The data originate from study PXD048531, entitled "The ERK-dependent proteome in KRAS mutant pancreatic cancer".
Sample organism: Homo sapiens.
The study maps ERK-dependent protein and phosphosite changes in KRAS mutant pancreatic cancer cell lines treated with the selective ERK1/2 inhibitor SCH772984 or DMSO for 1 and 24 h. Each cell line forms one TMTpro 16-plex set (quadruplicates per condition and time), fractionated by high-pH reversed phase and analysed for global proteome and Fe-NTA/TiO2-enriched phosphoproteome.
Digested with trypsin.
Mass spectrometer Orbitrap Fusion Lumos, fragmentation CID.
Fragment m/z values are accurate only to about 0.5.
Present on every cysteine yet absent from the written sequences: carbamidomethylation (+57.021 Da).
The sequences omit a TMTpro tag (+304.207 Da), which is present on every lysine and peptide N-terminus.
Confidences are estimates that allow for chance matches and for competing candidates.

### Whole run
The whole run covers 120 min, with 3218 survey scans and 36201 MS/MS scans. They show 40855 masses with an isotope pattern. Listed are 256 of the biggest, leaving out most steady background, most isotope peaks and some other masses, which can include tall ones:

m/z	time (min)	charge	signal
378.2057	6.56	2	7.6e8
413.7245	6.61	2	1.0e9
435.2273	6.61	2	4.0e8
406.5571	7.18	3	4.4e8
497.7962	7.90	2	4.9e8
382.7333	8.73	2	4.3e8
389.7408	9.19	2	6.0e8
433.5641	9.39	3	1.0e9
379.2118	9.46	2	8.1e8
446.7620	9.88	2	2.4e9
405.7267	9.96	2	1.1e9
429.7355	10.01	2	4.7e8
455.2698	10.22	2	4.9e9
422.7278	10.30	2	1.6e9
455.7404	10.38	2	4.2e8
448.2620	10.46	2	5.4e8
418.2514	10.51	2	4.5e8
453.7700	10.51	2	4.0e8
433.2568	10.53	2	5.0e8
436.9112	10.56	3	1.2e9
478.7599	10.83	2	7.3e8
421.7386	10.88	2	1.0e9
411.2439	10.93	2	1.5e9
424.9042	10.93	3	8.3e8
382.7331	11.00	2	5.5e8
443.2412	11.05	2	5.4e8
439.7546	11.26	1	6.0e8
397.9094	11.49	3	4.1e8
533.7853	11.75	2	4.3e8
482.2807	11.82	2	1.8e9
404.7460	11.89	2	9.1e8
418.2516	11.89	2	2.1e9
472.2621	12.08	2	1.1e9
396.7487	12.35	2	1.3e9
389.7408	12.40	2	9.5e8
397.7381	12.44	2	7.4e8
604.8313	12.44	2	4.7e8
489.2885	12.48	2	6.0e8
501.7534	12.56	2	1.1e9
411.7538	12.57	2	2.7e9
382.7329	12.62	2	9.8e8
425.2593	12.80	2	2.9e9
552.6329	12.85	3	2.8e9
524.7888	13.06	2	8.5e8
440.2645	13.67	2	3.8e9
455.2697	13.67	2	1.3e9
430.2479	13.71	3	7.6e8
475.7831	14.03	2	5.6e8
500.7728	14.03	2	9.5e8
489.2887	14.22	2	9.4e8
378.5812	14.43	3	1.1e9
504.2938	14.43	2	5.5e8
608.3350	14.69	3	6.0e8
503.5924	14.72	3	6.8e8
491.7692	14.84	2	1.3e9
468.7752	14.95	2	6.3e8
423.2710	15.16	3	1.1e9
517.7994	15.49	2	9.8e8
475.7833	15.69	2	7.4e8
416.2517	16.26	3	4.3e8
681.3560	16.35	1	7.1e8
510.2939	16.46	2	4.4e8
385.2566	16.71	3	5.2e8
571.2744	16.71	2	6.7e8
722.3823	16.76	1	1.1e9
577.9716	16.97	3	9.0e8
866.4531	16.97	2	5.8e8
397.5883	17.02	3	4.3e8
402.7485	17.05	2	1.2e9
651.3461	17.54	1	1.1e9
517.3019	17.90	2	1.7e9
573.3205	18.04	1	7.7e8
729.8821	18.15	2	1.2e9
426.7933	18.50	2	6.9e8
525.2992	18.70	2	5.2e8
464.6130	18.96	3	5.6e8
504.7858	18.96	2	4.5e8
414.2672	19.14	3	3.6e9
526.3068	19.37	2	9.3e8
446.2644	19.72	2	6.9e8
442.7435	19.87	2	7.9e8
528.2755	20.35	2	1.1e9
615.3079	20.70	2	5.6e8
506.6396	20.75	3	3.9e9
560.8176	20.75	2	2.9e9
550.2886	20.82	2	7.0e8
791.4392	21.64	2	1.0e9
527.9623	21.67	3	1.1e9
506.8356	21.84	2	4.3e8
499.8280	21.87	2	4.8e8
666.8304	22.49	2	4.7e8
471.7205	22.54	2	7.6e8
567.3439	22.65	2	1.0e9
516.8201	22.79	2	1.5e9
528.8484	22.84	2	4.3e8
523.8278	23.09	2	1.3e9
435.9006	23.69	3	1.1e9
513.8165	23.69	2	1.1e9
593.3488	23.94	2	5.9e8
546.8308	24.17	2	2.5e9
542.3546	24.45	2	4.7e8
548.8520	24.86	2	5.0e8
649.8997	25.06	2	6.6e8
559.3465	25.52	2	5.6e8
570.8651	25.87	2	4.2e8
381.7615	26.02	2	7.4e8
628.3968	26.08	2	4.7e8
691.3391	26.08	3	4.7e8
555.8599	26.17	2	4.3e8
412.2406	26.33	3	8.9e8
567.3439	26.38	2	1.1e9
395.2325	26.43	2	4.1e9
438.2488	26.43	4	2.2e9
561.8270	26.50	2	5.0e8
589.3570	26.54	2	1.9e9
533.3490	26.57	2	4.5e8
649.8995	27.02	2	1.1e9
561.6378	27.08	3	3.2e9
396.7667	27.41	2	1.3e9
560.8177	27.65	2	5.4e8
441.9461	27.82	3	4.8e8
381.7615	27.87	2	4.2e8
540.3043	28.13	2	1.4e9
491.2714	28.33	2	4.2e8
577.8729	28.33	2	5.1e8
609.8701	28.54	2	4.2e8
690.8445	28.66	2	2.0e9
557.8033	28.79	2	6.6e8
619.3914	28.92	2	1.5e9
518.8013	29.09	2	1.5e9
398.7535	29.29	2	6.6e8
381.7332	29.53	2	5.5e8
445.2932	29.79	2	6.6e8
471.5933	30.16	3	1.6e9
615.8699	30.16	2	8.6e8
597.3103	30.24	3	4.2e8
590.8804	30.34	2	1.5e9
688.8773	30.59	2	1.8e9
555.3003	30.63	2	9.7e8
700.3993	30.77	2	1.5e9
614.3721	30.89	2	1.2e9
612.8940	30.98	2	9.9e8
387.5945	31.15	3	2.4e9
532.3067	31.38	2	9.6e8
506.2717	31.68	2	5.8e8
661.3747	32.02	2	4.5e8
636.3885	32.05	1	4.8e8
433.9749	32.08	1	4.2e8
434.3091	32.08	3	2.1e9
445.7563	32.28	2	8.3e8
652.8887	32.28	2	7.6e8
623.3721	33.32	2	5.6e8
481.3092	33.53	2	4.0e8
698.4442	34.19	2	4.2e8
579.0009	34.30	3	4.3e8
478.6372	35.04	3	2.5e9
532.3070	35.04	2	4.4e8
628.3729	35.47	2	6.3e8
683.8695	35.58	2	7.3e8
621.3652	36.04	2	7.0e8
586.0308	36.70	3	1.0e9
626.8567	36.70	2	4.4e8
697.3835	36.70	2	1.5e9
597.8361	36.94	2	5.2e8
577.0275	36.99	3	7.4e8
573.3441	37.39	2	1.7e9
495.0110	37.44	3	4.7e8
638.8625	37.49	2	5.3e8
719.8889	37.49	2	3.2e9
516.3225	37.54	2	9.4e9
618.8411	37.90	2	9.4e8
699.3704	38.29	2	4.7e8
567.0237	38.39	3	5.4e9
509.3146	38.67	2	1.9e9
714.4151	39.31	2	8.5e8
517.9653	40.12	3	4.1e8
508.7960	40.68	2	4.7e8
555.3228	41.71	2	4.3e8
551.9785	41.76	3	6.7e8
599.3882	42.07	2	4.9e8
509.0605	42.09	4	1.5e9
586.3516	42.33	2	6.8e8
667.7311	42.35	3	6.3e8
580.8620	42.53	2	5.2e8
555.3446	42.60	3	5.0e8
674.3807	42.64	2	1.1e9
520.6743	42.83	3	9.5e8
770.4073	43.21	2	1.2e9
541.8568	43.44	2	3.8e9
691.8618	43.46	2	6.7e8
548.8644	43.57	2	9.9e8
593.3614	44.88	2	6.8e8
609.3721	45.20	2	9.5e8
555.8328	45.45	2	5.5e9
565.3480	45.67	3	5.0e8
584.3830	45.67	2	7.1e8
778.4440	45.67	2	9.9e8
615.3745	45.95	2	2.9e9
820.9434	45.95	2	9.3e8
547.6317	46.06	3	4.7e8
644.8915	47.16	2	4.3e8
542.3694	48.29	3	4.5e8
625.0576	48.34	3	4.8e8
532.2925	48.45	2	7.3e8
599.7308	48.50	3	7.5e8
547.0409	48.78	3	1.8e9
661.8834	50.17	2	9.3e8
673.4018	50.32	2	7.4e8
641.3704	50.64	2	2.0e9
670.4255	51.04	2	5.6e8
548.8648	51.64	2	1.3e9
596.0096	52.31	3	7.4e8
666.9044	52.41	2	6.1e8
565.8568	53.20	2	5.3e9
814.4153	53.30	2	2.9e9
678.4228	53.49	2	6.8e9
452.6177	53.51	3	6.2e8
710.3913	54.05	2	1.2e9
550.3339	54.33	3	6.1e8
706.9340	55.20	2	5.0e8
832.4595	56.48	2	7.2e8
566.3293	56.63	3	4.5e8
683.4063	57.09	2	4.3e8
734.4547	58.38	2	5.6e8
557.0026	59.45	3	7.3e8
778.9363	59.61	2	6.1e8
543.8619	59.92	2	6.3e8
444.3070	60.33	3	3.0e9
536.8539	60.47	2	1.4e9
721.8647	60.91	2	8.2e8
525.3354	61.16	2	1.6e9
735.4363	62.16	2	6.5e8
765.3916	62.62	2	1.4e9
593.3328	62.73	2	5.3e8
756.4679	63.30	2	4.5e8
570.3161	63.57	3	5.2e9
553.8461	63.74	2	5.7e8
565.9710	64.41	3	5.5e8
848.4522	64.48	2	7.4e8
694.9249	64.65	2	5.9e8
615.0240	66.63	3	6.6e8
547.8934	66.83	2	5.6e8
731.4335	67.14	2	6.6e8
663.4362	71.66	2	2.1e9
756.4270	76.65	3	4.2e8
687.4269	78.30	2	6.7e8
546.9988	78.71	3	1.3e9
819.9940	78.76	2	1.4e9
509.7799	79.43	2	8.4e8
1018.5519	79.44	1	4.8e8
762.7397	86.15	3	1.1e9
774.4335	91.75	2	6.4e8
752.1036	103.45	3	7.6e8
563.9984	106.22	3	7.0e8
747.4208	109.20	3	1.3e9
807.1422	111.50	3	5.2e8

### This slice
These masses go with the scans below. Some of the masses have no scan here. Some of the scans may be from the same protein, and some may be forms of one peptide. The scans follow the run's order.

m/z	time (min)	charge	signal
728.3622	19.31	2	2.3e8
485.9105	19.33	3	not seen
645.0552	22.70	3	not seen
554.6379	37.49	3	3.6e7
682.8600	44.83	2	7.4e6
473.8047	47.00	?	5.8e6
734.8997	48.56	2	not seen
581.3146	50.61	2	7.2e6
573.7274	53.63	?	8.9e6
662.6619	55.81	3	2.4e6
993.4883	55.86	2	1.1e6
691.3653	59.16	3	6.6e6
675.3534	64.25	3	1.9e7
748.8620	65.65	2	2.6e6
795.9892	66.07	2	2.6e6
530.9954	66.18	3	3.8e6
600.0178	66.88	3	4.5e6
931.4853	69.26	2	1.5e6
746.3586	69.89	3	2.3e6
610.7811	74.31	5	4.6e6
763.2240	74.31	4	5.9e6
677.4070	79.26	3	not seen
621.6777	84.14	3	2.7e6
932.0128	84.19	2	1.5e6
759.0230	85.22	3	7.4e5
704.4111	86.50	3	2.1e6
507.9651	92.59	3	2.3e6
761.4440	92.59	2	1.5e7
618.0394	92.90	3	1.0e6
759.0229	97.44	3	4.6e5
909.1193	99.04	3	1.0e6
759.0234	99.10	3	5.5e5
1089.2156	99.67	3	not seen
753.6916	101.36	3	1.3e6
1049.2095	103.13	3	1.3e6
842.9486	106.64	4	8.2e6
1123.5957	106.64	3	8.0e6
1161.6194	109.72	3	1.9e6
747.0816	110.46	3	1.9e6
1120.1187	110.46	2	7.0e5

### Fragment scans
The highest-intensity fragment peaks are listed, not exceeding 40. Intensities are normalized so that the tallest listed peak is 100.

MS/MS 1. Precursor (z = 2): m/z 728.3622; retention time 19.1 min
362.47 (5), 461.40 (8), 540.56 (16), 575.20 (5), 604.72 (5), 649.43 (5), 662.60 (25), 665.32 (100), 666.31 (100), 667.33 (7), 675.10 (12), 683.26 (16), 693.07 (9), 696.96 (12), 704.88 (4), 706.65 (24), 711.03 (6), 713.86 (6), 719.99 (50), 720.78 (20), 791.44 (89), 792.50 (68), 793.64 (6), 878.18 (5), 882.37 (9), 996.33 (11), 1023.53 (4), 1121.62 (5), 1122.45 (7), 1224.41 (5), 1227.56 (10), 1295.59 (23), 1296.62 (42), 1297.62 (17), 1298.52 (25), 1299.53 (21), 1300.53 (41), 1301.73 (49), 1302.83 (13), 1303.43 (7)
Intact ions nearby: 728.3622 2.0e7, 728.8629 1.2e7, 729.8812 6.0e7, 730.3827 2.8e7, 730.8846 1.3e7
Annotated peaks: 665.32 y_6, 362.47 b_1, 461.40 b_2, 575.20 b_3, 791.44 b_5, 1121.62 b_9
Candidate: GVNTDSGSVCR
Certainty: secure

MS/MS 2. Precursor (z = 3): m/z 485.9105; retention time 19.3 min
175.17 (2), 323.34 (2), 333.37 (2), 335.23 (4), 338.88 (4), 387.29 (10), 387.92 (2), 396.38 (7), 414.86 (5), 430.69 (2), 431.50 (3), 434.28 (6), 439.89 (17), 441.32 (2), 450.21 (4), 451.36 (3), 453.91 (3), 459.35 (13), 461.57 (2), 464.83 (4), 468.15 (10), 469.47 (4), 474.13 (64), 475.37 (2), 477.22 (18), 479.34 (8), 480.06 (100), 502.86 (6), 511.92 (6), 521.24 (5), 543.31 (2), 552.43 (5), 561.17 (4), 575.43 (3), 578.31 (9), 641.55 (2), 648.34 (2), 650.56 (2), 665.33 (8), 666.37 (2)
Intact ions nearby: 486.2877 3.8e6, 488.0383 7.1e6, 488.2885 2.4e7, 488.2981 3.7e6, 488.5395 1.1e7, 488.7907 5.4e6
Annotated peaks: 175.17 y_1, 335.23 y_2, 434.28 y_3, 521.24 y_4, 578.31 y_5, 665.33 y_6, 333.37 y_6^2, 441.32 y_8^2, 575.43 b_3, 396.38 b_5^2, 439.89 b_6^2, 468.15 b_7^2, 511.92 b_8^2, 387.29 b_5-H2O^2, 459.35 b_7-H2O^2, 480.06 precursor-H2O^3, 666.37 y_6 13C
Candidate: GVNTDSGSVCR
Certainty: secure

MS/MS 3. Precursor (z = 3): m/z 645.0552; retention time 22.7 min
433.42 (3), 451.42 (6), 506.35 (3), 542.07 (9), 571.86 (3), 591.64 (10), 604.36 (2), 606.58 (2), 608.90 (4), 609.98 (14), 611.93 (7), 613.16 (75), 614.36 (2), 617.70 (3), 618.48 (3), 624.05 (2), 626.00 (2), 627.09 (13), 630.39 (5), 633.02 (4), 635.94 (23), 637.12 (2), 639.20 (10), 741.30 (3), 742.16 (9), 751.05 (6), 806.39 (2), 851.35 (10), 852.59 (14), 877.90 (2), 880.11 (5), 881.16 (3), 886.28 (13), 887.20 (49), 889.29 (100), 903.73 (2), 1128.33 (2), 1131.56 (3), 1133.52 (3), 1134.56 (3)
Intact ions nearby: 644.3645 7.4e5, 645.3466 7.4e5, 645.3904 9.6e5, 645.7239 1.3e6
Annotated peaks: 451.42 y_1, 542.07 y_4^2, 606.58 y_5^2, 751.05 y_8^2, 851.35 b_5, 604.36 b_3-NH3, 742.16 b_8^2 or y_8-H2O^2, 639.20 precursor-H2O^3
Candidate: QSTTEAQKK
Certainty: probable

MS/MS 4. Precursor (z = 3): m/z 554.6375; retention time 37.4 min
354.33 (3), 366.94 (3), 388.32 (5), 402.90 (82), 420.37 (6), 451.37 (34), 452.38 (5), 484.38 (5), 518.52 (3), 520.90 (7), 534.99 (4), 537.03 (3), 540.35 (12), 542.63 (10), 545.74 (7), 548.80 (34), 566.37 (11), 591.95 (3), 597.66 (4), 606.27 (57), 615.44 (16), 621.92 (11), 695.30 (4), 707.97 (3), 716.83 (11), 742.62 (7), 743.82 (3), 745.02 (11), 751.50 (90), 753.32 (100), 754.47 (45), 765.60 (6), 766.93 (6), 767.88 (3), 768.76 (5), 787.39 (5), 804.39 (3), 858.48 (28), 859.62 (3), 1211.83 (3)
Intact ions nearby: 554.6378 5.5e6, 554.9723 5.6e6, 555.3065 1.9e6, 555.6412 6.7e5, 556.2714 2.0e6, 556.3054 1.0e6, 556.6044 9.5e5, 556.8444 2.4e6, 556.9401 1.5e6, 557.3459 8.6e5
Annotated peaks: 451.37 y_1, 566.37 y_2, 695.30 y_3, 858.48 y_4, 621.92 y_7^2, 420.37 b_1, 804.39 b_4, 402.90 b_4^2, 484.38 b_5^2, 606.27 b_7^2, 534.99 y_6-H2O^2, 452.38 y_1 13C, 859.62 y_4 13C
Candidate: DRLDYEDK
Certainty: secure

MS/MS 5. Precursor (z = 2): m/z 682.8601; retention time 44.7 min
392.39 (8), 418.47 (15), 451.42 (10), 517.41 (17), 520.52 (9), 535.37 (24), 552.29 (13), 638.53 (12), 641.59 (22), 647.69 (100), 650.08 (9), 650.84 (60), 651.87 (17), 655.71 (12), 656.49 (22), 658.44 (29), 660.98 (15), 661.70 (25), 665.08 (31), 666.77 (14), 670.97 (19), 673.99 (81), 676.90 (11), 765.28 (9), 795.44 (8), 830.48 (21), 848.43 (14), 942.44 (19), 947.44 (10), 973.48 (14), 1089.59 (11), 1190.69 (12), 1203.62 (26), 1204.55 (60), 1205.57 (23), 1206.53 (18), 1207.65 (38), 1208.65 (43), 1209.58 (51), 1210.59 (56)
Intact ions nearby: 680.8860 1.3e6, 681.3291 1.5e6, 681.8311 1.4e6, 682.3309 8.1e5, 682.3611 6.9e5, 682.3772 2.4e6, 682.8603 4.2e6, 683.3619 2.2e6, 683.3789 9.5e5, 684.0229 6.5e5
Annotated peaks: 973.48 y_8, 392.39 b_1, 520.52 b_2, 795.44 b_5, 942.44 b_6, 1089.59 b_7, 1190.69 b_8, 552.29 y_4-H2O, 673.99 precursor-H2O^2
Candidate: SQTSSFFTR
Certainty: probable

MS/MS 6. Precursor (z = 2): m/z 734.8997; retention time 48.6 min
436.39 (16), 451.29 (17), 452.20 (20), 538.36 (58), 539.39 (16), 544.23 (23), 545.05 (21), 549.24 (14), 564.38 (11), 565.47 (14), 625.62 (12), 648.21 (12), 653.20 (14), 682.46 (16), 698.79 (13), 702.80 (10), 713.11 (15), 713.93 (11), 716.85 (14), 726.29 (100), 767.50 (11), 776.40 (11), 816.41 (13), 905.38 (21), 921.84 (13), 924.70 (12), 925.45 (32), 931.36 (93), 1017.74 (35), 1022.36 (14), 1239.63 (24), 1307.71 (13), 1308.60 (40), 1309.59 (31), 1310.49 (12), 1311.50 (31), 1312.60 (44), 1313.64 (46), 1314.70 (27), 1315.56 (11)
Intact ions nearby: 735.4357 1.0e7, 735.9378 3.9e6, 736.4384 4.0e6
Annotated peaks: 451.29 y_1, 538.36 y_2, 653.20 y_3, 767.50 y_4, 1017.74 y_6, 452.20 b_1, 816.41 b_4, 931.36 b_5, 726.29 precursor-H2O^2
Candidate: FSYNDSK
Certainty: secure

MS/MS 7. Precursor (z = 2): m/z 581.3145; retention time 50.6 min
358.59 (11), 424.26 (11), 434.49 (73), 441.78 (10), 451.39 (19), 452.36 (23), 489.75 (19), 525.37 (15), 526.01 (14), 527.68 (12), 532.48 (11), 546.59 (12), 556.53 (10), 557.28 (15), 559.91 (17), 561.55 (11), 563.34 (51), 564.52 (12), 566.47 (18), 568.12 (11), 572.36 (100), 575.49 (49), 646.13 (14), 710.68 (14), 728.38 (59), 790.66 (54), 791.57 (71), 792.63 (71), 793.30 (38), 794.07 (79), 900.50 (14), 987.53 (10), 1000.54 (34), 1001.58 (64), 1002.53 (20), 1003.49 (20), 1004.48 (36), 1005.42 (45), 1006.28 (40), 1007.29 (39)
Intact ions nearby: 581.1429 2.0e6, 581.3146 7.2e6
Annotated peaks: 434.49 y_4, 563.34 y_5, 452.36 b_1, 728.38 b_3, 900.50 b_5, 987.53 b_6, 424.26 a_1, 572.36 precursor-H2O^2, 564.52 y_5 13C
Candidate: FFETASR
Certainty: probable

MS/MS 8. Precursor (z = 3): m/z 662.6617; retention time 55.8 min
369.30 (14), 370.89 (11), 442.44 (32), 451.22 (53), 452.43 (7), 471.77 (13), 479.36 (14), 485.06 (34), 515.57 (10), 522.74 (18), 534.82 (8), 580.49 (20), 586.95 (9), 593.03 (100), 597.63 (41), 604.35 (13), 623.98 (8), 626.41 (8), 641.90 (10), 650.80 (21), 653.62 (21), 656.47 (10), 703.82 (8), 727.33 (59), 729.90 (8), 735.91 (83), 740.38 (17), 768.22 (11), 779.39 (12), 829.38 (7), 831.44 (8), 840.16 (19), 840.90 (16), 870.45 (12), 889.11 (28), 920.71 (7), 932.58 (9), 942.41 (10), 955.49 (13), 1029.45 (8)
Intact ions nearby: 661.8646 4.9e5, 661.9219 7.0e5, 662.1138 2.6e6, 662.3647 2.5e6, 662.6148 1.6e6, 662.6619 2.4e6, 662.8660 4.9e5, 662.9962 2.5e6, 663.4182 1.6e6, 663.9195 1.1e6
Annotated peaks: 451.22 y_1, 580.49 y_2, 740.38 y_3, 370.89 y_3^2, 479.36 y_5^2, 522.74 y_6^2, 604.35 y_7^2, 779.39 b_4, 942.41 b_5, 471.77 b_5^2, 1029.45 b_6, 515.57 b_6^2, 623.98 b_8^2, 703.82 b_9^2, 768.22 b_10^2, 534.82 b_7-H2O^2
Candidate: NFVNYSGCCEK
Certainty: secure

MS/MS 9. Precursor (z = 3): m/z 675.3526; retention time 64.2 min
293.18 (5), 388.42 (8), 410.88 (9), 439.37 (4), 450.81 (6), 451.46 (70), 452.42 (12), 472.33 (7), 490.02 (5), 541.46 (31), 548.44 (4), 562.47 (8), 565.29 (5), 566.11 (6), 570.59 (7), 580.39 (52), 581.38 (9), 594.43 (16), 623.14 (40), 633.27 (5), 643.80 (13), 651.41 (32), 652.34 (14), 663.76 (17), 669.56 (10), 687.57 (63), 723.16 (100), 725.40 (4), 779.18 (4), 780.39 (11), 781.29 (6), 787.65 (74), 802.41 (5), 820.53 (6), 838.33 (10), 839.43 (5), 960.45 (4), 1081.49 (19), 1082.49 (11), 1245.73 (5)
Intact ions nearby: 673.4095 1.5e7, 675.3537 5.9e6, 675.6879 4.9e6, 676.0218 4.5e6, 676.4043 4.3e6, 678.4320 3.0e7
Annotated peaks: 451.46 y_1, 580.39 y_2, 651.41 y_3, 780.39 y_4, 472.33 y_5^2, 725.40 b_3, 838.33 b_4, 1081.49 b_6, 541.46 b_6^2, 623.14 b_7^2, 687.57 b_8^2, 723.16 b_9^2, 787.65 b_10^2, 633.27 y_3-H2O, 820.53 b_4-H2O, 669.56 precursor-H2O^3, 452.42 y_1 13C, 581.38 y_2 13C, 652.34 y_3 13C, 781.29 y_4 13C, 839.43 b_4 13C, 1082.49 b_6 13C
Candidate: QEYLNEYEAEK
Certainty: secure

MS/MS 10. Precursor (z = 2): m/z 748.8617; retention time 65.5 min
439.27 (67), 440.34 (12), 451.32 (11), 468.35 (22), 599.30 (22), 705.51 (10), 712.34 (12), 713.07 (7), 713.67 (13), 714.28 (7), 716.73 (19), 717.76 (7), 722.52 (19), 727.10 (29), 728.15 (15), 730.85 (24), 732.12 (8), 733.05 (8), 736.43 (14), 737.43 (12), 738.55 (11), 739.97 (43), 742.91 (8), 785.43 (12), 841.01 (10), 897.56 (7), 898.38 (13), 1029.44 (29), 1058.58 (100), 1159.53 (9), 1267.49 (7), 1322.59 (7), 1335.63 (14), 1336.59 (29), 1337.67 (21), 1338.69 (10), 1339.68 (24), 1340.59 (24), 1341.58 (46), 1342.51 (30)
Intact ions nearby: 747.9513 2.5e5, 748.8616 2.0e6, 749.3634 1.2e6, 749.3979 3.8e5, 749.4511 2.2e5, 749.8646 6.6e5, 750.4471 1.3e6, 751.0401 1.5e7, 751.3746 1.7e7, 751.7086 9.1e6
Annotated peaks: 439.27 y_3, 712.34 y_6, 898.38 y_7, 1029.44 y_8, 468.35 b_1, 599.30 b_2, 785.43 b_3, 1058.58 b_6, 1159.53 b_7, 1322.59 b_8, 739.97 precursor-H2O^2
Candidate: YMWGTDTYR
Certainty: secure

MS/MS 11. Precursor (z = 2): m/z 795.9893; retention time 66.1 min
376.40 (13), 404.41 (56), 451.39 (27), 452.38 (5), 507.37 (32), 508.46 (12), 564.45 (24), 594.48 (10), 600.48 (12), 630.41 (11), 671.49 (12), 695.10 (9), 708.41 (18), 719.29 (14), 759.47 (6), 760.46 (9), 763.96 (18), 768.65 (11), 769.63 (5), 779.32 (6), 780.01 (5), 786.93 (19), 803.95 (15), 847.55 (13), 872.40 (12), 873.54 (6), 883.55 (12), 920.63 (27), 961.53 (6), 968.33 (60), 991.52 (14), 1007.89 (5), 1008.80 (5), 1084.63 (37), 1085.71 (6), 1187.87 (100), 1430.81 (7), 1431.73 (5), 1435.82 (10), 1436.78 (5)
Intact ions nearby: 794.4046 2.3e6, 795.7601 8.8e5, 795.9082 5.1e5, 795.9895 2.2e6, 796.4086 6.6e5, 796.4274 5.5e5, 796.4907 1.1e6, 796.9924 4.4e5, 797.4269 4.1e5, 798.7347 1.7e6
Annotated peaks: 451.39 y_1, 508.46 y_2, 708.41 y_4, 920.63 y_6, 991.52 y_7, 1187.87 y_9, 594.48 y_9^2, 404.41 b_1, 600.48 b_3, 671.49 b_4, 768.65 b_5, 883.55 b_6, 376.40 a_1, 786.93 precursor-H2O^2, 452.38 y_1 13C, 769.63 b_5 13C
Candidate: VPVAPDSIGK
Certainty: secure

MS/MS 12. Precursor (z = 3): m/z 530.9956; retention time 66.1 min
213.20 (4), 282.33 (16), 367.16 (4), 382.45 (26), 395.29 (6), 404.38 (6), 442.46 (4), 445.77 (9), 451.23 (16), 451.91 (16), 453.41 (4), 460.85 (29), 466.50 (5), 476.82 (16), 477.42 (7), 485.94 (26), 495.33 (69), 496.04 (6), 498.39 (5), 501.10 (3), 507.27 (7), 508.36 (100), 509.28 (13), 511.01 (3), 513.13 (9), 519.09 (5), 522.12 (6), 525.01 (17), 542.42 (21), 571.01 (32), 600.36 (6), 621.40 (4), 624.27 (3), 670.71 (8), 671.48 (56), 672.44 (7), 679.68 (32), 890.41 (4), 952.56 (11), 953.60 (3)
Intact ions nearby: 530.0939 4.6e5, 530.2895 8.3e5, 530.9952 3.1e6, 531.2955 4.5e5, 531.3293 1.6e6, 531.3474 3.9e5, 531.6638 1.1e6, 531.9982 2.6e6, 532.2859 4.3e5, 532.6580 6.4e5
Same neutral mass as scan 11, in a different charge state and at about the same time. Recurring here: scan 11's b_1, b_3, b_4, y_1 and y_2.
Annotated peaks: 451.23 y_1, 508.36 y_2, 621.40 y_3, 460.85 y_6^2, 404.38 b_1, 600.36 b_3, 671.48 b_4, 442.46 b_6^2, 485.94 b_7^2, 542.42 b_8^2, 571.01 b_9^2, 451.91 y_6-H2O^2, 952.56 b_7-H2O, 476.82 b_7-H2O^2, 525.01 precursor-H2O^3, 509.28 y_2 13C, 672.44 b_4 13C, 953.60 b_7-H2O 13C
Candidate: VPVAPDSIGK
Certainty: secure

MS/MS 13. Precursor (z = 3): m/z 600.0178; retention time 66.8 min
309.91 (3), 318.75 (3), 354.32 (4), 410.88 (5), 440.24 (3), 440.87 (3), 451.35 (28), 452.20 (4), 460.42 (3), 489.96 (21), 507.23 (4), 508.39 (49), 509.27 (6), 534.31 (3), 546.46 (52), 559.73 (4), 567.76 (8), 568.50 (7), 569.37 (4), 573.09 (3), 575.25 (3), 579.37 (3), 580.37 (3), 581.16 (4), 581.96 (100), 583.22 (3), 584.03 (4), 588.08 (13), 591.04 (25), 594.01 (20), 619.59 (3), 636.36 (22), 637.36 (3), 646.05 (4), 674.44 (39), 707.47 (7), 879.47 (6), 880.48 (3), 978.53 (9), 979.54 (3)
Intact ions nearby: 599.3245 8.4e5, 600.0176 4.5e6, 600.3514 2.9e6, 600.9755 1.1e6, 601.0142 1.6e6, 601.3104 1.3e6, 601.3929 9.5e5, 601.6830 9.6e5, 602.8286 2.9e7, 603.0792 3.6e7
Annotated peaks: 451.35 y_1, 508.39 y_2, 636.36 y_3, 318.75 y_3^2, 707.47 y_4, 354.32 y_4^2, 410.88 y_5^2, 460.42 y_6^2, 879.47 b_5, 440.24 b_5^2, 978.53 b_6, 489.96 b_6^2, 546.46 b_7^2, 581.96 b_8^2, 646.05 b_9^2, 674.44 b_10^2, 594.01 precursor-H2O^3, 452.20 y_1 13C, 509.27 y_2 13C, 637.36 y_3 13C, 880.48 b_5 13C, 979.54 b_6 13C
Candidate: MQDTVVLAQGK
Certainty: secure

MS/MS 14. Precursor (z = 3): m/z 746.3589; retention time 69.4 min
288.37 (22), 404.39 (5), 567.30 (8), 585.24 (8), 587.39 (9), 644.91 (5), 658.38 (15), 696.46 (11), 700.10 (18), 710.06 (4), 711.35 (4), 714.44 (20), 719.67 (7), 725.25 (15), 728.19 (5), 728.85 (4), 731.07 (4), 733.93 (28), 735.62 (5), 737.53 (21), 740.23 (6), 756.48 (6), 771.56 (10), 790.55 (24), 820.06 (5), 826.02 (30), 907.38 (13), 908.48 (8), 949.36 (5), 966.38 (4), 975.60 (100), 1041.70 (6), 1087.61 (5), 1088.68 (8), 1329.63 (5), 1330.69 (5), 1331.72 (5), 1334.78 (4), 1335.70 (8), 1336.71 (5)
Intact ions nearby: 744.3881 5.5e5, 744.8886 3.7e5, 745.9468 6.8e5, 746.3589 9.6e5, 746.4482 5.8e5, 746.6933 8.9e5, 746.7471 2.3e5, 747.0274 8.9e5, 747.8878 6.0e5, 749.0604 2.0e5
Annotated peaks: 288.37 y_2, 587.39 y_5, 658.38 y_6, 771.56 y_7, 644.91 y_11^2, 949.36 b_5, 1329.63 b_8, 733.93 b_9^2, 790.55 b_10^2, 826.02 b_11^2, 975.60 b_14^2, 1330.69 b_8 13C
Candidate: EAWEECGYHLAPSDLR
Certainty: probable

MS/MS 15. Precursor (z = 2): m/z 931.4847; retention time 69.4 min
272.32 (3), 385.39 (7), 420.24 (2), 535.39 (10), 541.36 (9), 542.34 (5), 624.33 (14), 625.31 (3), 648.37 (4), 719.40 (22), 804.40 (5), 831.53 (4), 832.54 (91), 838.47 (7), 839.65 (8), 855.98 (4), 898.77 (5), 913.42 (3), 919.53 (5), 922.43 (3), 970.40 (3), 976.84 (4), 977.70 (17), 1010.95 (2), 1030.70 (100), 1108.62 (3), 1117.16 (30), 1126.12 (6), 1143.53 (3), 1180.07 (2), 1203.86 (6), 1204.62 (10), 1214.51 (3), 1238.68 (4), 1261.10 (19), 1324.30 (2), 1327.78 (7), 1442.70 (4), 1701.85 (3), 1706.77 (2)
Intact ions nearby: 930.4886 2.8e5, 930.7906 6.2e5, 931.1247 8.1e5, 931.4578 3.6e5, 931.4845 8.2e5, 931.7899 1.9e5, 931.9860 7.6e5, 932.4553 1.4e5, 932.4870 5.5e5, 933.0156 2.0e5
Annotated peaks: 624.33 y_6, 1030.70 y_10, 1143.53 y_11, 1214.51 y_12, 1327.78 y_13, 1442.70 y_14, 420.24 b_1, 535.39 b_2, 648.37 b_3, 719.40 b_4, 832.54 b_5, 1238.68 b_9, 804.40 a_5, 922.43 precursor-H2O^2, 625.31 y_6 13C
Candidate: DDLAIPPPDYGAASR
Certainty: probable

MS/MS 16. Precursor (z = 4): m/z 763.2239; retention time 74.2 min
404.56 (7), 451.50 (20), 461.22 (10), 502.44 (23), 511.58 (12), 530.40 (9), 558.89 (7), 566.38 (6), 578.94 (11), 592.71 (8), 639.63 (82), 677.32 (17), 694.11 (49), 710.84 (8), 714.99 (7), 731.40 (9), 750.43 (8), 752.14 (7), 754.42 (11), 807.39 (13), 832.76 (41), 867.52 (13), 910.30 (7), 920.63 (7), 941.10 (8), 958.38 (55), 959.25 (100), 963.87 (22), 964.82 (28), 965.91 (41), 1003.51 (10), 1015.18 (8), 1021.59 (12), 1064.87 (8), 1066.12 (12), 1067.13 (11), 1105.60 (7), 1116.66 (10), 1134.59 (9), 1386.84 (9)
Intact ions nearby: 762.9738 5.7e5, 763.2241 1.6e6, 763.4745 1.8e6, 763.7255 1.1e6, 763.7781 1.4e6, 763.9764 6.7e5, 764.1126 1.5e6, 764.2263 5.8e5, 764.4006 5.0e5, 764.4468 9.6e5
Annotated peaks: 451.50 y_1, 566.38 y_2, 1386.84 y_7, 694.11 y_7^2, 910.30 y_8^2, 958.38 y_9^2, 639.63 y_9^3, 1015.18 y_10^2, 677.32 y_10^3, 1066.12 y_11^2, 710.84 y_11^3, 750.43 b_5, 807.39 b_6, 1021.59 b_8, 1134.59 b_9, 832.76 b_11^2, 867.52 b_17^3, 1003.51 b_8-H2O, 1116.66 b_9-H2O, 558.89 b_9-H2O^2
Candidate: VTASSGITIPKPPKPPDK
Certainty: secure

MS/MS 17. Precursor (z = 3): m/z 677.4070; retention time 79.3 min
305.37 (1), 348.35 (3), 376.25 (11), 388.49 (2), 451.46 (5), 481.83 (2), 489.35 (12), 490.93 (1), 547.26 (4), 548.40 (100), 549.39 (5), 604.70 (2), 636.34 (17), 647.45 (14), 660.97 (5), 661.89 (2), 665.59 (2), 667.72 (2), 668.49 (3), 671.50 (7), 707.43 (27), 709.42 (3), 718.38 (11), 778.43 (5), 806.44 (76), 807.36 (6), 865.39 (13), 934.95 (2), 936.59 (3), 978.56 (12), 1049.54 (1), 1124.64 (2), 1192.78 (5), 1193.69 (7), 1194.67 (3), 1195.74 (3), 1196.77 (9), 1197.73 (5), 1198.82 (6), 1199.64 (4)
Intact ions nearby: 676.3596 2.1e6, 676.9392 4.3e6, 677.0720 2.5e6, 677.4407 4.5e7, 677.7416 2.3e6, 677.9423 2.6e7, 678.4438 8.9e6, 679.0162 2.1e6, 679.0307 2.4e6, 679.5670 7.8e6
Annotated peaks: nothing assigned
Candidate: no confident match

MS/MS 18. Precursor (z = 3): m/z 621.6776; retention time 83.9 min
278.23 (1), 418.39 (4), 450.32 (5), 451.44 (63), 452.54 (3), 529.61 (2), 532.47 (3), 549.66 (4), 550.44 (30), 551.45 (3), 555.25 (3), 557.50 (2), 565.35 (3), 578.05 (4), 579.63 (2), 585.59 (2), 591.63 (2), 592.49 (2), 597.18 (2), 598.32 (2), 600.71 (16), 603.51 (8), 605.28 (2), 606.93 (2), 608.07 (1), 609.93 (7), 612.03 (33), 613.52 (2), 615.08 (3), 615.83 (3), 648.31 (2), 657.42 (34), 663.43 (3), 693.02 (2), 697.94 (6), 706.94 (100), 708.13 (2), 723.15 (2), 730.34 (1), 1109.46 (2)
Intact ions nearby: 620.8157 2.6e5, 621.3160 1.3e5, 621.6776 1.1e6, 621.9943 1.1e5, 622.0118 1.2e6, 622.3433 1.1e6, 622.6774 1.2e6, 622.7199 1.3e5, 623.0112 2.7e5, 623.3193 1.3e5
Annotated peaks: 451.44 y_1, 550.44 y_2, 663.43 y_3, 418.39 b_1, 565.35 b_2, 600.71 b_8^2, 657.42 b_9^2, 706.94 b_10^2, 532.47 y_2-H2O, 697.94 b_10-H2O^2, 615.83 precursor-H2O^3, 452.54 y_1 13C, 551.45 y_2 13C
Candidate: IFTGSDDCLVK
Certainty: secure

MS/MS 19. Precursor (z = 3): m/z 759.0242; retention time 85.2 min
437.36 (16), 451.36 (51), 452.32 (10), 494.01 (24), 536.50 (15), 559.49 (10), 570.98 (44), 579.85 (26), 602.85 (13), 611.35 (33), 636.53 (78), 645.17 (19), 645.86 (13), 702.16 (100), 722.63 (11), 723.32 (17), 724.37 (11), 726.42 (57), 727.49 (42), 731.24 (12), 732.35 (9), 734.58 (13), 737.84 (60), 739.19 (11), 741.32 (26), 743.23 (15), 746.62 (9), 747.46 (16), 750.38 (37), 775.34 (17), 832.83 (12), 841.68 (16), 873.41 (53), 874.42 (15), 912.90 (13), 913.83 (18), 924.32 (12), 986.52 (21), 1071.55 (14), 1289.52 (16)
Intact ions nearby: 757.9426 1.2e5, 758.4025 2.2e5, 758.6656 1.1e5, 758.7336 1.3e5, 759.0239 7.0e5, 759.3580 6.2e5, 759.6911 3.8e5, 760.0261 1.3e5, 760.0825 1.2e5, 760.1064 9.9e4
Annotated peaks: 451.36 y_1, 611.35 y_2, 726.42 y_3, 873.41 y_4, 437.36 y_4^2, 986.52 y_5, 494.01 y_5^2, 559.49 y_6^2, 602.85 y_7^2, 741.32 y_9^2, 924.32 b_6, 1071.55 b_7, 536.50 b_7^2, 579.85 b_8^2, 1289.52 b_9, 645.17 b_9^2, 702.16 b_10^2, 775.34 b_11^2, 832.83 b_12^2, 912.90 b_13^2, 570.98 b_8-H2O^2, 636.53 b_9-H2O^2, 452.32 y_1 13C, 874.42 y_4 13C
Candidate: MACGAEFSMIM(ox)DCK
Certainty: secure

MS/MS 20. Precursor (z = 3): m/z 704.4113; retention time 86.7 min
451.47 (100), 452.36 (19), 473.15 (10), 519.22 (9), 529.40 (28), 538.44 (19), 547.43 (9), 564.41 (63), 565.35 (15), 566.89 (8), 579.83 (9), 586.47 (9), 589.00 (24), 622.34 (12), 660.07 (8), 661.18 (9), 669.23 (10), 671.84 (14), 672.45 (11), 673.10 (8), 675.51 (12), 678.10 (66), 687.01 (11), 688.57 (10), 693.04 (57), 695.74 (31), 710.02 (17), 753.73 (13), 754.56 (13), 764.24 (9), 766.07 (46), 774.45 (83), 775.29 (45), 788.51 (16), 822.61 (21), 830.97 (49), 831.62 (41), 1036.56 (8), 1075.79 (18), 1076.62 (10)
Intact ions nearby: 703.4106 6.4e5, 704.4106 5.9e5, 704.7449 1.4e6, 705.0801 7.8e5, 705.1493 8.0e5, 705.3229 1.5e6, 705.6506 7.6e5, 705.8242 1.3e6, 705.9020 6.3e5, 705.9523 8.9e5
Annotated peaks: 451.47 y_1, 564.41 y_2, 1036.56 y_6, 547.43 b_2, 675.51 b_3, 788.51 b_4, 1075.79 b_7, 538.44 b_7^2, 589.00 b_8^2, 774.45 b_11^2, 830.97 b_12^2, 519.22 y_6^2 or a_2, 529.40 b_2-H2O or b_7-H2O^2, 710.02 b_10^2 or y_10-H2O^2, 452.36 y_1 13C, 565.35 y_2 13C, 1076.62 b_7 13C
Candidate: IEQISSITNQELK
Certainty: secure

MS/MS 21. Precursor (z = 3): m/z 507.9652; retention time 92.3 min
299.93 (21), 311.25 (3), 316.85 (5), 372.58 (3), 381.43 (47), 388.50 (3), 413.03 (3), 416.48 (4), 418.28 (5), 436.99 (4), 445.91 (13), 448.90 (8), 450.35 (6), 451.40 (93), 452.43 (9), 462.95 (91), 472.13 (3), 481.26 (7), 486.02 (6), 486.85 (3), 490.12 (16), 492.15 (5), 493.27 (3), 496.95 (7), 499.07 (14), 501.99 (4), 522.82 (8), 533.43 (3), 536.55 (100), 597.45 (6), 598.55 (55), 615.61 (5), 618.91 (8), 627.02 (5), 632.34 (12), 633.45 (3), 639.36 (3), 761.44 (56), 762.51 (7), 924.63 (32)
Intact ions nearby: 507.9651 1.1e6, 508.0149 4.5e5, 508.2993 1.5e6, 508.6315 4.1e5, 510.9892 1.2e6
Annotated peaks: 451.40 y_1, 598.55 y_2, 299.93 y_2^2, 445.91 y_4^2, 533.43 b_2, 632.34 b_3, 381.43 b_4^2, 924.63 b_5, 462.95 b_5^2, 536.55 b_6^2, 761.44 y_3 or b_4, 452.43 y_1 13C, 633.45 b_3 13C
Candidate: DLVEYFK
Certainty: secure

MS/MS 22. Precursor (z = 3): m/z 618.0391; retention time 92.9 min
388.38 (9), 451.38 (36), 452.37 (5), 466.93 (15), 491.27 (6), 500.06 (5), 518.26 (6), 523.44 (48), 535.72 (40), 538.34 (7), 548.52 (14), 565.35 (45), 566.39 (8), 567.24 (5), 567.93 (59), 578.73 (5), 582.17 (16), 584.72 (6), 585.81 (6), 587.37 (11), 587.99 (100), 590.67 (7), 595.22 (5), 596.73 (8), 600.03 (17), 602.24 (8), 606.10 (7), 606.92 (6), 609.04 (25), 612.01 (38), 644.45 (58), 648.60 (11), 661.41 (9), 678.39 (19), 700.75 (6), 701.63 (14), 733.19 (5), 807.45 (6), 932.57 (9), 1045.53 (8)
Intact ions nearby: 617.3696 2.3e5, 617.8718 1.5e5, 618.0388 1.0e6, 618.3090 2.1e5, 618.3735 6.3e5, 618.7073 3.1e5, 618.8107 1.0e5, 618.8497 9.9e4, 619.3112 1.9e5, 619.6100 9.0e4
Annotated peaks: 451.38 y_1, 565.35 y_2, 678.39 y_3, 807.45 y_4, 932.57 b_6, 466.93 b_6^2, 1045.53 b_7, 523.44 b_7^2, 587.99 b_8^2, 644.45 b_9^2, 701.63 b_10^2, 661.41 y_3-NH3, 612.01 precursor-H2O^3, 452.37 y_1 13C, 566.39 y_2 13C
Candidate: ISQLDALELNK
Certainty: secure

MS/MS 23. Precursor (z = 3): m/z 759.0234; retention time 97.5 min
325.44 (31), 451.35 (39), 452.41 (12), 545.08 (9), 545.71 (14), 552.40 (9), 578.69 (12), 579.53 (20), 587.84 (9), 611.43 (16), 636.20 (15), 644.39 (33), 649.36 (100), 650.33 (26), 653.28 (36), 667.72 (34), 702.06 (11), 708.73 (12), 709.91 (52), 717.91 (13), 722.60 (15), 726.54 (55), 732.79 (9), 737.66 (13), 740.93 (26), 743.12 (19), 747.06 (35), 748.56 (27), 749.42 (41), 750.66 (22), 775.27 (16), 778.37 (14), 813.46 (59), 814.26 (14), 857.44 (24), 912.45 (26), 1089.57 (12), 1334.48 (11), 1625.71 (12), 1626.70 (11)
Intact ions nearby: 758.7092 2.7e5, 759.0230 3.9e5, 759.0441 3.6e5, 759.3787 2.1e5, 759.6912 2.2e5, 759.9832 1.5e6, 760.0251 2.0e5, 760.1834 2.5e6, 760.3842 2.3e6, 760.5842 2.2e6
Same precursor as scan 19, but 12 min later. A modification may sit on another residue here, which would move the fragments between the two sites. Recurring here: scan 19's b_11^2, y_1, y_2 and y_3.
Annotated peaks: 451.35 y_1, 611.43 y_2, 726.54 y_3, 857.44 y_4, 732.79 y_9^2, 587.84 b_8^2, 653.28 b_9^2, 709.91 b_10^2, 775.27 b_11^2, 644.39 b_9-H2O^2, 912.45 y_13^2 or a_6
Candidate: M(ox)ACGAEFSMIMDCK
Certainty: uncertain
Runners-up: MACGAEFSM(ox)IMDCK (outside chance)

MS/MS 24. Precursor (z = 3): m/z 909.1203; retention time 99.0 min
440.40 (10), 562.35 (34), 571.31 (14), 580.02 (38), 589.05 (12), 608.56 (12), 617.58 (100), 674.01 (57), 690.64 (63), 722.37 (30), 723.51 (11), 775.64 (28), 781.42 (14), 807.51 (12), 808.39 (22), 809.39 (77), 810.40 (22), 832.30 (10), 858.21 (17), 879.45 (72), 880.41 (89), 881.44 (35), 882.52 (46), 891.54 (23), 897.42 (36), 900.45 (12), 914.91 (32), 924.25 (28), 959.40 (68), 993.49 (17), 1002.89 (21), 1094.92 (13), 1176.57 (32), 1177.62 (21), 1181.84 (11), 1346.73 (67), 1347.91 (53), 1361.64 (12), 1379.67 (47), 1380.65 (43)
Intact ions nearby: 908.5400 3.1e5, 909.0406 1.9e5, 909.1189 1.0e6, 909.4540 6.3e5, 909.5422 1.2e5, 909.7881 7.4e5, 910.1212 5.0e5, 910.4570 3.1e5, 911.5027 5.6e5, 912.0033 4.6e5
Annotated peaks: 562.35 y_5, 722.37 y_6, 809.39 y_7, 880.41 y_8, 993.49 y_9, 1379.67 y_13, 690.64 y_13^2, 775.64 y_15^2, 832.30 y_16^2, 924.25 y_18^2, 808.39 b_4, 879.45 b_5, 440.40 b_5^2, 1176.57 b_8, 589.05 b_8^2, 1346.73 b_10, 1002.89 b_17^2, 1361.64 y_13-H2O, 807.51 b_13-H2O^2, 858.21 b_14-H2O^2, 959.40 b_16^2 or y_19^2, 723.51 y_6 13C, 810.40 y_7 13C, 881.44 y_8 13C, 1177.62 b_8 13C, 1347.91 b_10 13C, 1380.65 y_13 13C
Candidate: DVAW(diox)APSIGLPTSTIASCSQDGR
Certainty: probable

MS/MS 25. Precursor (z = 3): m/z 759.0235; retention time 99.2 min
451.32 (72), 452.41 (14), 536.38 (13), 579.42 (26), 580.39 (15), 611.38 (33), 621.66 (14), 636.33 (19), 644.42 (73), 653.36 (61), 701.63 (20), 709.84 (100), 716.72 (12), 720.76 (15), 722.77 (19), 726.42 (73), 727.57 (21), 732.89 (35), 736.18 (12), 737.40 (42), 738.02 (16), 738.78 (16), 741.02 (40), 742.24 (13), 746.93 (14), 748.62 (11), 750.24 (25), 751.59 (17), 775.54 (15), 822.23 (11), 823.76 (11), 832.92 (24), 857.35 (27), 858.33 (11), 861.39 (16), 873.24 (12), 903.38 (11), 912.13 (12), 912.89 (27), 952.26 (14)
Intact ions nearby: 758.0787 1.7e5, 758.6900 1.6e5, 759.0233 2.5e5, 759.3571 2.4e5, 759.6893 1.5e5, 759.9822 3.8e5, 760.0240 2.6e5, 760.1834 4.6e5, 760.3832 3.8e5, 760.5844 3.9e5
The same precursor as scan 19, but 14 min later. A modification may sit on another residue here, which would move the fragments between the two sites. Recurring here: that scan's b_7^2, b_11^2, b_12^2, b_13^2, y_1, y_2, y_3 and y_9^2.
Annotated peaks: 451.32 y_1, 611.38 y_2, 726.42 y_3, 857.35 y_4, 741.02 y_9^2, 536.38 b_7^2, 653.36 b_9^2, 709.84 b_10^2, 775.54 b_11^2, 832.92 b_12^2, 912.89 b_13^2, 644.42 b_9-H2O^2, 452.41 y_1 13C, 727.57 y_3 13C, 858.33 y_4 13C
Candidate: MACGAEFSM(ox)IMDCK
Certainty: uncertain
Runners-up: M(ox)ACGAEFSMIMDCK (outside chance)

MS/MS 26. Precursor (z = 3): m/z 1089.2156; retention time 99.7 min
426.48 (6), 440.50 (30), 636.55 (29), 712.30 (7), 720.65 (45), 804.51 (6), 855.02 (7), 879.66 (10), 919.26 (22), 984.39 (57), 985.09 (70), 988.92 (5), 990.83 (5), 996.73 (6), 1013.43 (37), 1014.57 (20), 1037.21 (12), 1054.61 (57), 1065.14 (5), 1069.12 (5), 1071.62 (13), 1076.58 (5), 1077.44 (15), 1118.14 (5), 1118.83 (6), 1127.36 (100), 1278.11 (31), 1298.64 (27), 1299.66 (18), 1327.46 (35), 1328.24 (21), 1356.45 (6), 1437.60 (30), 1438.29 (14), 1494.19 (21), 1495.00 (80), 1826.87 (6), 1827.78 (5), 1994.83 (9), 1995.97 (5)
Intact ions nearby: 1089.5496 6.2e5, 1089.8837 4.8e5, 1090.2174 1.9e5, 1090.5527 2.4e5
Annotated peaks: 712.30 y_6, 1013.43 y_9, 1298.64 y_12, 1826.87 y_17, 1994.83 y_19, 879.66 b_5, 440.50 b_5^2, 636.55 b_9^2, 720.65 b_11^2, 804.51 b_13^2, 855.02 b_14^2, 919.26 b_15^2, 984.39 b_16^2, 1076.58 b_18^2, 1127.36 b_19^2, 1278.11 b_22^2, 1327.46 b_23^2, 1437.60 b_25^2, 1494.19 b_26^2, 988.92 y_19-H2O^2, 1118.14 b_19-H2O^2, 1014.57 y_9 13C, 1299.66 y_12 13C, 1827.78 y_17 13C, 1995.97 y_19 13C
Candidate: RPSYAPPPTPAPATQMPSTPGFVGYNPY
Certainty: probable

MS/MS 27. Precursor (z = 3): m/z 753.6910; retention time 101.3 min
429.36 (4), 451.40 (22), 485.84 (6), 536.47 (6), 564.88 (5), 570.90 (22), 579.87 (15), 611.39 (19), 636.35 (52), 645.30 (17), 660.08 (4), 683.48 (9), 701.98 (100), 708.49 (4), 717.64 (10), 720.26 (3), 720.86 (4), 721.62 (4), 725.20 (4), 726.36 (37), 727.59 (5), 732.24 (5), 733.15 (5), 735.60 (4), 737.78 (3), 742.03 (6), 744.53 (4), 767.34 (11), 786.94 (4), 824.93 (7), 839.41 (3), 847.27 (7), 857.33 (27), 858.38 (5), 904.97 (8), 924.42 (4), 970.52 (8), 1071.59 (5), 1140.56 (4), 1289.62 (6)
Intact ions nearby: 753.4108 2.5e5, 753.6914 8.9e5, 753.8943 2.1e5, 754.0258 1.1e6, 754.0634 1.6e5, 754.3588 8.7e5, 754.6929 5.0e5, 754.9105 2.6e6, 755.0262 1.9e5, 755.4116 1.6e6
Compared with scan 19, the neutral mass is about 16.00 Da lighter. Shared peaks include that scan's b_7^2, b_8^2, b_9, b_9^2, b_10^2, y_1, y_2 and y_3. Shifted by that mass, divided by the ion's charge: scan 19's b_11^2 to 767.34, b_12^2 to 824.93, b_13^2 to 904.97, y_4 to 857.33, y_4^2 to 429.36.
Annotated peaks: 451.40 y_1, 611.39 y_2, 726.36 y_3, 857.33 y_4, 429.36 y_4^2, 970.52 y_5, 485.84 y_5^2, 924.42 b_6, 1071.59 b_7, 536.47 b_7^2, 579.87 b_8^2, 1289.62 b_9, 645.30 b_9^2, 701.98 b_10^2, 767.34 b_11^2, 824.93 b_12^2, 904.97 b_13^2, 708.49 y_3-H2O, 839.41 y_4-H2O, 1140.56 b_8-H2O, 570.90 b_8-H2O^2, 636.35 b_9-H2O^2, 858.38 y_4 13C
Candidate: MACGAEFSMIMDCK
Certainty: secure

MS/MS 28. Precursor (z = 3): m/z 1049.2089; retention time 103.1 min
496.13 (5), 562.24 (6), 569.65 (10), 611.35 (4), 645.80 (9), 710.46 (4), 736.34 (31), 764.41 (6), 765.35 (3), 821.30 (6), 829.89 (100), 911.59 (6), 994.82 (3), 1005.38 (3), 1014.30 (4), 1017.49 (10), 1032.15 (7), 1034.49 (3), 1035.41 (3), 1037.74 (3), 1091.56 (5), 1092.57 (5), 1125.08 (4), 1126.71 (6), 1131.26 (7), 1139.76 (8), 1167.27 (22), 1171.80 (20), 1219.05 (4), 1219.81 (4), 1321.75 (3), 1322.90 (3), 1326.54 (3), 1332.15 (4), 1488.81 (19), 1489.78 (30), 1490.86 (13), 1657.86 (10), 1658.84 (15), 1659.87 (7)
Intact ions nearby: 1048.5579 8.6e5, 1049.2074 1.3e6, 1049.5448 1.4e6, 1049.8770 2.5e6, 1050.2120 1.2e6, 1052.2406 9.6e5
Annotated peaks: 611.35 y_2, 710.46 y_3, 1034.49 y_6, 1091.56 y_7, 1321.75 y_9, 1657.86 y_13, 829.89 y_13^2, 1005.38 y_16^2, 764.41 b_4, 569.65 b_7^2, 1488.81 b_10, 1017.49 y_6-NH3, 736.34 a_4, 765.35 b_4 13C
Candidate: FTPNPEFSTYPPAATEGPNIVCK
Certainty: probable

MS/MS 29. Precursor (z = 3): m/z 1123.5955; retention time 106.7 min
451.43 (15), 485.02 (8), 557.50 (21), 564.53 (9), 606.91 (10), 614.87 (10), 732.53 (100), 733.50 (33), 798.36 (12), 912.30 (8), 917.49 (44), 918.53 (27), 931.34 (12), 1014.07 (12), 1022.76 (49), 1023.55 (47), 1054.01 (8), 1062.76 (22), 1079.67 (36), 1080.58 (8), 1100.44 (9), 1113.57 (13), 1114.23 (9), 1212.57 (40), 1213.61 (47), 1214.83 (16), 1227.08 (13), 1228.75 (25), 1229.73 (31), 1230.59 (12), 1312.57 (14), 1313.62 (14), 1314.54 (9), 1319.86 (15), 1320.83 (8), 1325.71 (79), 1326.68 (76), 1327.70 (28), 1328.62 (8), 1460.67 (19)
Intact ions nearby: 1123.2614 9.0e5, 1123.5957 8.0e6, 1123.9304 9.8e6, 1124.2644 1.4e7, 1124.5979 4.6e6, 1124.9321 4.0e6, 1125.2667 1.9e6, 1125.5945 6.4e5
Annotated peaks: 451.43 y_1, 564.53 y_2, 732.53 y_4, 917.49 y_6, 1113.57 y_8, 557.50 y_8^2, 1228.75 y_9, 614.87 y_9^2, 1022.76 y_17^2, 1229.73 y_21^2, 485.02 b_6^2, 1212.57 b_8, 606.91 b_8^2, 1325.71 b_9, 1227.08 b_20^2, 733.50 y_4 13C, 918.53 y_6 13C, 1326.68 b_9 13C
Candidate: TEFTQGMILPTMNGESVDPVGQPALK
Certainty: probable

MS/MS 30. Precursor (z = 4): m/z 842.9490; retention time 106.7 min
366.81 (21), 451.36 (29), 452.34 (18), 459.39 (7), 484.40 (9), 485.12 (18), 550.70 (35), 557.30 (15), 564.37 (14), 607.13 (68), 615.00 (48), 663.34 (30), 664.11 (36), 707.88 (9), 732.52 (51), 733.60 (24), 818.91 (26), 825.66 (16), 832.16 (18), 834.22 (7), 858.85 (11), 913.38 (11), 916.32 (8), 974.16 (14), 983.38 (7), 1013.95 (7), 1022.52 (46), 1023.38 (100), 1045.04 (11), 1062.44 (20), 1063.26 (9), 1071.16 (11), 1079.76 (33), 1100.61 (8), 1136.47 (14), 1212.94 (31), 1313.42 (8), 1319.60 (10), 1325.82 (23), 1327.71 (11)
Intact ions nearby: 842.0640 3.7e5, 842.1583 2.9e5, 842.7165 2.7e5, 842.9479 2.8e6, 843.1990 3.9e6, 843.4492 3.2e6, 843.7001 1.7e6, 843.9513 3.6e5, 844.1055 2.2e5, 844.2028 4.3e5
The same neutral mass as scan 29, in a different charge state and at about the same time. Shared peaks include scan 29's b_8^2, b_9, y_1, y_2, y_4, y_8^2, y_9^2 and y_17^2.
Annotated peaks: 451.36 y_1, 564.37 y_2, 732.52 y_4, 366.81 y_4^2, 459.39 y_6^2, 557.30 y_8^2, 615.00 y_9^2, 1327.71 y_10, 707.88 y_11^2, 974.16 y_16^2, 1022.52 y_17^2, 607.13 b_8^2, 1325.82 b_9, 663.34 b_9^2, 913.38 b_14^2, 1071.16 b_17^2, 1319.60 b_22^2, 733.60 y_4 13C
Candidate: TEFTQGMILPTMNGESVDPVGQPALK
Certainty: probable

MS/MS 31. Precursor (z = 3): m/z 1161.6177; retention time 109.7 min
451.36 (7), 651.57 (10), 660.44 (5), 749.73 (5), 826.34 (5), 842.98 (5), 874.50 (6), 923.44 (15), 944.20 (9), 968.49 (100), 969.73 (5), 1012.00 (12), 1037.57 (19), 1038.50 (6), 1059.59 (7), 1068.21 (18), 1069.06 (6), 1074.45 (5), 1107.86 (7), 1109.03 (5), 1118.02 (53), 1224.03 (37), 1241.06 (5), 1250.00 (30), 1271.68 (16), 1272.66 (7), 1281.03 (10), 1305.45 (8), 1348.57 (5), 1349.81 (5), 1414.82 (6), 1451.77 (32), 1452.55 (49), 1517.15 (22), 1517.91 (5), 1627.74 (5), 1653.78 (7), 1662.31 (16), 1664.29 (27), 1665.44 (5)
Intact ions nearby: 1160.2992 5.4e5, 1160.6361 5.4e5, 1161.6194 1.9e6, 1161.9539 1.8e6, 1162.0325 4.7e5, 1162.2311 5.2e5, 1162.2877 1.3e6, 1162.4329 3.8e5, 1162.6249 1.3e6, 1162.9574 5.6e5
Annotated peaks: 451.36 y_1, 826.34 y_4, 923.44 y_5, 1037.57 y_6, 1271.68 y_8, 1653.78 y_12, 1305.45 y_20^2, 660.44 b_3, 874.50 b_5, 1074.45 b_7, 651.57 b_9^2, 1414.82 b_10, 944.20 b_14^2, 1224.03 b_19^2, 1281.03 b_20^2, 1517.15 b_24^2, 1038.50 y_6 13C, 1272.66 y_8 13C
Candidate: NIQVDEANLLTWQGLIVPDNPPYDK plus a sodium ion in place of a proton (+21.982 Da), site not determined
Certainty: uncertain

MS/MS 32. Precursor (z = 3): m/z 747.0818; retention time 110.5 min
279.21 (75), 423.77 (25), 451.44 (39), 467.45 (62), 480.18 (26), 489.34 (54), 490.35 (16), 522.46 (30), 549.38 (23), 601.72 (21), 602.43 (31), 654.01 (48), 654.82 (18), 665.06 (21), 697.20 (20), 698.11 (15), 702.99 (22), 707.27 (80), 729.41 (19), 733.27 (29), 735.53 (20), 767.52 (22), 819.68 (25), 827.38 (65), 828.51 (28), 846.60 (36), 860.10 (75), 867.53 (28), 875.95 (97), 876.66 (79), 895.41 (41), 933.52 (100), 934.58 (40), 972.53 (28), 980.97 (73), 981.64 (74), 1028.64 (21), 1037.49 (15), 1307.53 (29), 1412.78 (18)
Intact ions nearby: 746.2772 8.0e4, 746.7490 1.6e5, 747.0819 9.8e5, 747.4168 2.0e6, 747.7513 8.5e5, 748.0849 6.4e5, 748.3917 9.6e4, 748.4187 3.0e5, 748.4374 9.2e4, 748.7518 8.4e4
Annotated peaks: 279.21 y_2, 489.34 y_4, 602.43 y_5, 827.38 y_7, 846.60 b_5, 423.77 b_5^2, 933.52 b_6, 467.45 b_6^2, 601.72 b_9^2, 1412.78 b_11, 707.27 b_11^2, 819.68 b_13^2, 875.95 b_14^2, 980.97 b_16^2, 934.58 b_6 13C
Candidate: NVSQLSPDGPLPQLPLPY
Certainty: probable

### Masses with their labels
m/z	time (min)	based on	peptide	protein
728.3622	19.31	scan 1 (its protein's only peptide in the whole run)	GVNTDSGSVCR	PEPD (rests on one peptide)
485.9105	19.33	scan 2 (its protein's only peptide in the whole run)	GVNTDSGSVCR	PEPD (rests on one peptide)
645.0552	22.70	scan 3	QSTTEAQKK	NUMA1
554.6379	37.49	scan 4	DRLDYEDK	PPFIBP1
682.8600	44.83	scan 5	SQTSSFFTR	RNF34
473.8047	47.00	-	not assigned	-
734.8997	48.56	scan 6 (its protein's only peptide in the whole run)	FSYNDSK	LMO7 (rests on one peptide)
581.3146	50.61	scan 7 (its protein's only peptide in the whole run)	FFETASR	OPHN1 (rests on one peptide)
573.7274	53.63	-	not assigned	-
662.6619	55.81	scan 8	NFVNYSGCCEK	RNF34
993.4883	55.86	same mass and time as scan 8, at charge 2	NFVNYSGCCEK	RNF34
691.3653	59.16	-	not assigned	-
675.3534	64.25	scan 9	QEYLNEYEAEK	SMARCE1
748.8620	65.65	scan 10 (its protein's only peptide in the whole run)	YMWGTDTYR	UBE4A (rests on one peptide)
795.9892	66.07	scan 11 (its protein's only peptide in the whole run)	VPVAPDSIGK	PEX13 (rests on one peptide)
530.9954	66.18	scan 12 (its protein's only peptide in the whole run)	VPVAPDSIGK	PEX13 (rests on one peptide)
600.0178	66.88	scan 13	MQDTVVLAQGK	PPFIBP1
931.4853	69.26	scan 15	DDLAIPPPDYGAASR	BAIAP2
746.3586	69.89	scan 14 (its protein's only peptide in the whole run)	EAWEECGYHLAPSDLR	NUDT14 (rests on one peptide)
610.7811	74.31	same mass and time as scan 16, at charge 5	VTASSGITIPKPPKPPDK	SMARCE1
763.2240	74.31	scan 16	VTASSGITIPKPPKPPDK	SMARCE1
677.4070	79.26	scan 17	not assigned	-
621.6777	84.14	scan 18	IFTGSDDCLVK	PHIP (or a close relative)
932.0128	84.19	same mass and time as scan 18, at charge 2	IFTGSDDCLVK	PHIP (or a close relative)
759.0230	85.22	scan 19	MACGAEFSMIM(ox)DCK	RCC2
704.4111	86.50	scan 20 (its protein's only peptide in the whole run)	IEQISSITNQELK	IFT74 (rests on one peptide)
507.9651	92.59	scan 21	DLVEYFK	ATL2
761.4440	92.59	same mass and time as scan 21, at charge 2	DLVEYFK	ATL2
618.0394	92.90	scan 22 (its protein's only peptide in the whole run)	ISQLDALELNK	PEX2 (rests on one peptide)
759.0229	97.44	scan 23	M(ox)ACGAEFSMIMDCK (site uncertain)	RCC2
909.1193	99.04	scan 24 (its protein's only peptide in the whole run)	DVAW(diox)APSIGLPTSTIASCSQDGR	SEC13 (rests on one peptide)
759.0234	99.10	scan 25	MACGAEFSM(ox)IMDCK (site uncertain)	RCC2
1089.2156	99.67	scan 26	RPSYAPPPTPAPATQMPSTPGFVGYNPY	SMARCE1
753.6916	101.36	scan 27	MACGAEFSMIMDCK	RCC2
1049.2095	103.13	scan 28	FTPNPEFSTYPPAATEGPNIVCK	RNF34
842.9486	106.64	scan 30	TEFTQGMILPTMNGESVDPVGQPALK	AHSA1
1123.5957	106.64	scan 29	TEFTQGMILPTMNGESVDPVGQPALK	AHSA1
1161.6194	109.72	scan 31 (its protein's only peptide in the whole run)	NIQVDEANLLTWQGLIVPDNPPYDK plus a sodium ion in place of a proton (+21.982 Da), site not determined (only a guess)	UBE2L3, if the peptide is right (rests on one peptide)
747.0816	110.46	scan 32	NVSQLSPDGPLPQLPLPY	TRAPPC8
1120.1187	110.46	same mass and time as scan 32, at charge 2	NVSQLSPDGPLPQLPLPY	TRAPPC8

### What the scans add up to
- Scans 4 and 13: 2 peptides of Liprin-beta-1 (PPFIBP1, Q86W92). These scans cover residues 189-196 and 339-349 of its 1011 residues.
- Scans 5, 8 and 28: 3 peptides of E3 ubiquitin-protein ligase RNF34 (RNF34, Q969K3). These scans cover residues 41-63, 169-177 and 279-289 of its 372 residues.
- Scans 9, 16 and 26: 3 peptides of SWI/SNF-related matrix-associated actin-dependent regulator of chromatin subfamily E member 1 (SMARCE1, Q969G3). These scans cover residues 4-31, 51-68 and 113-123 of its 411 residues.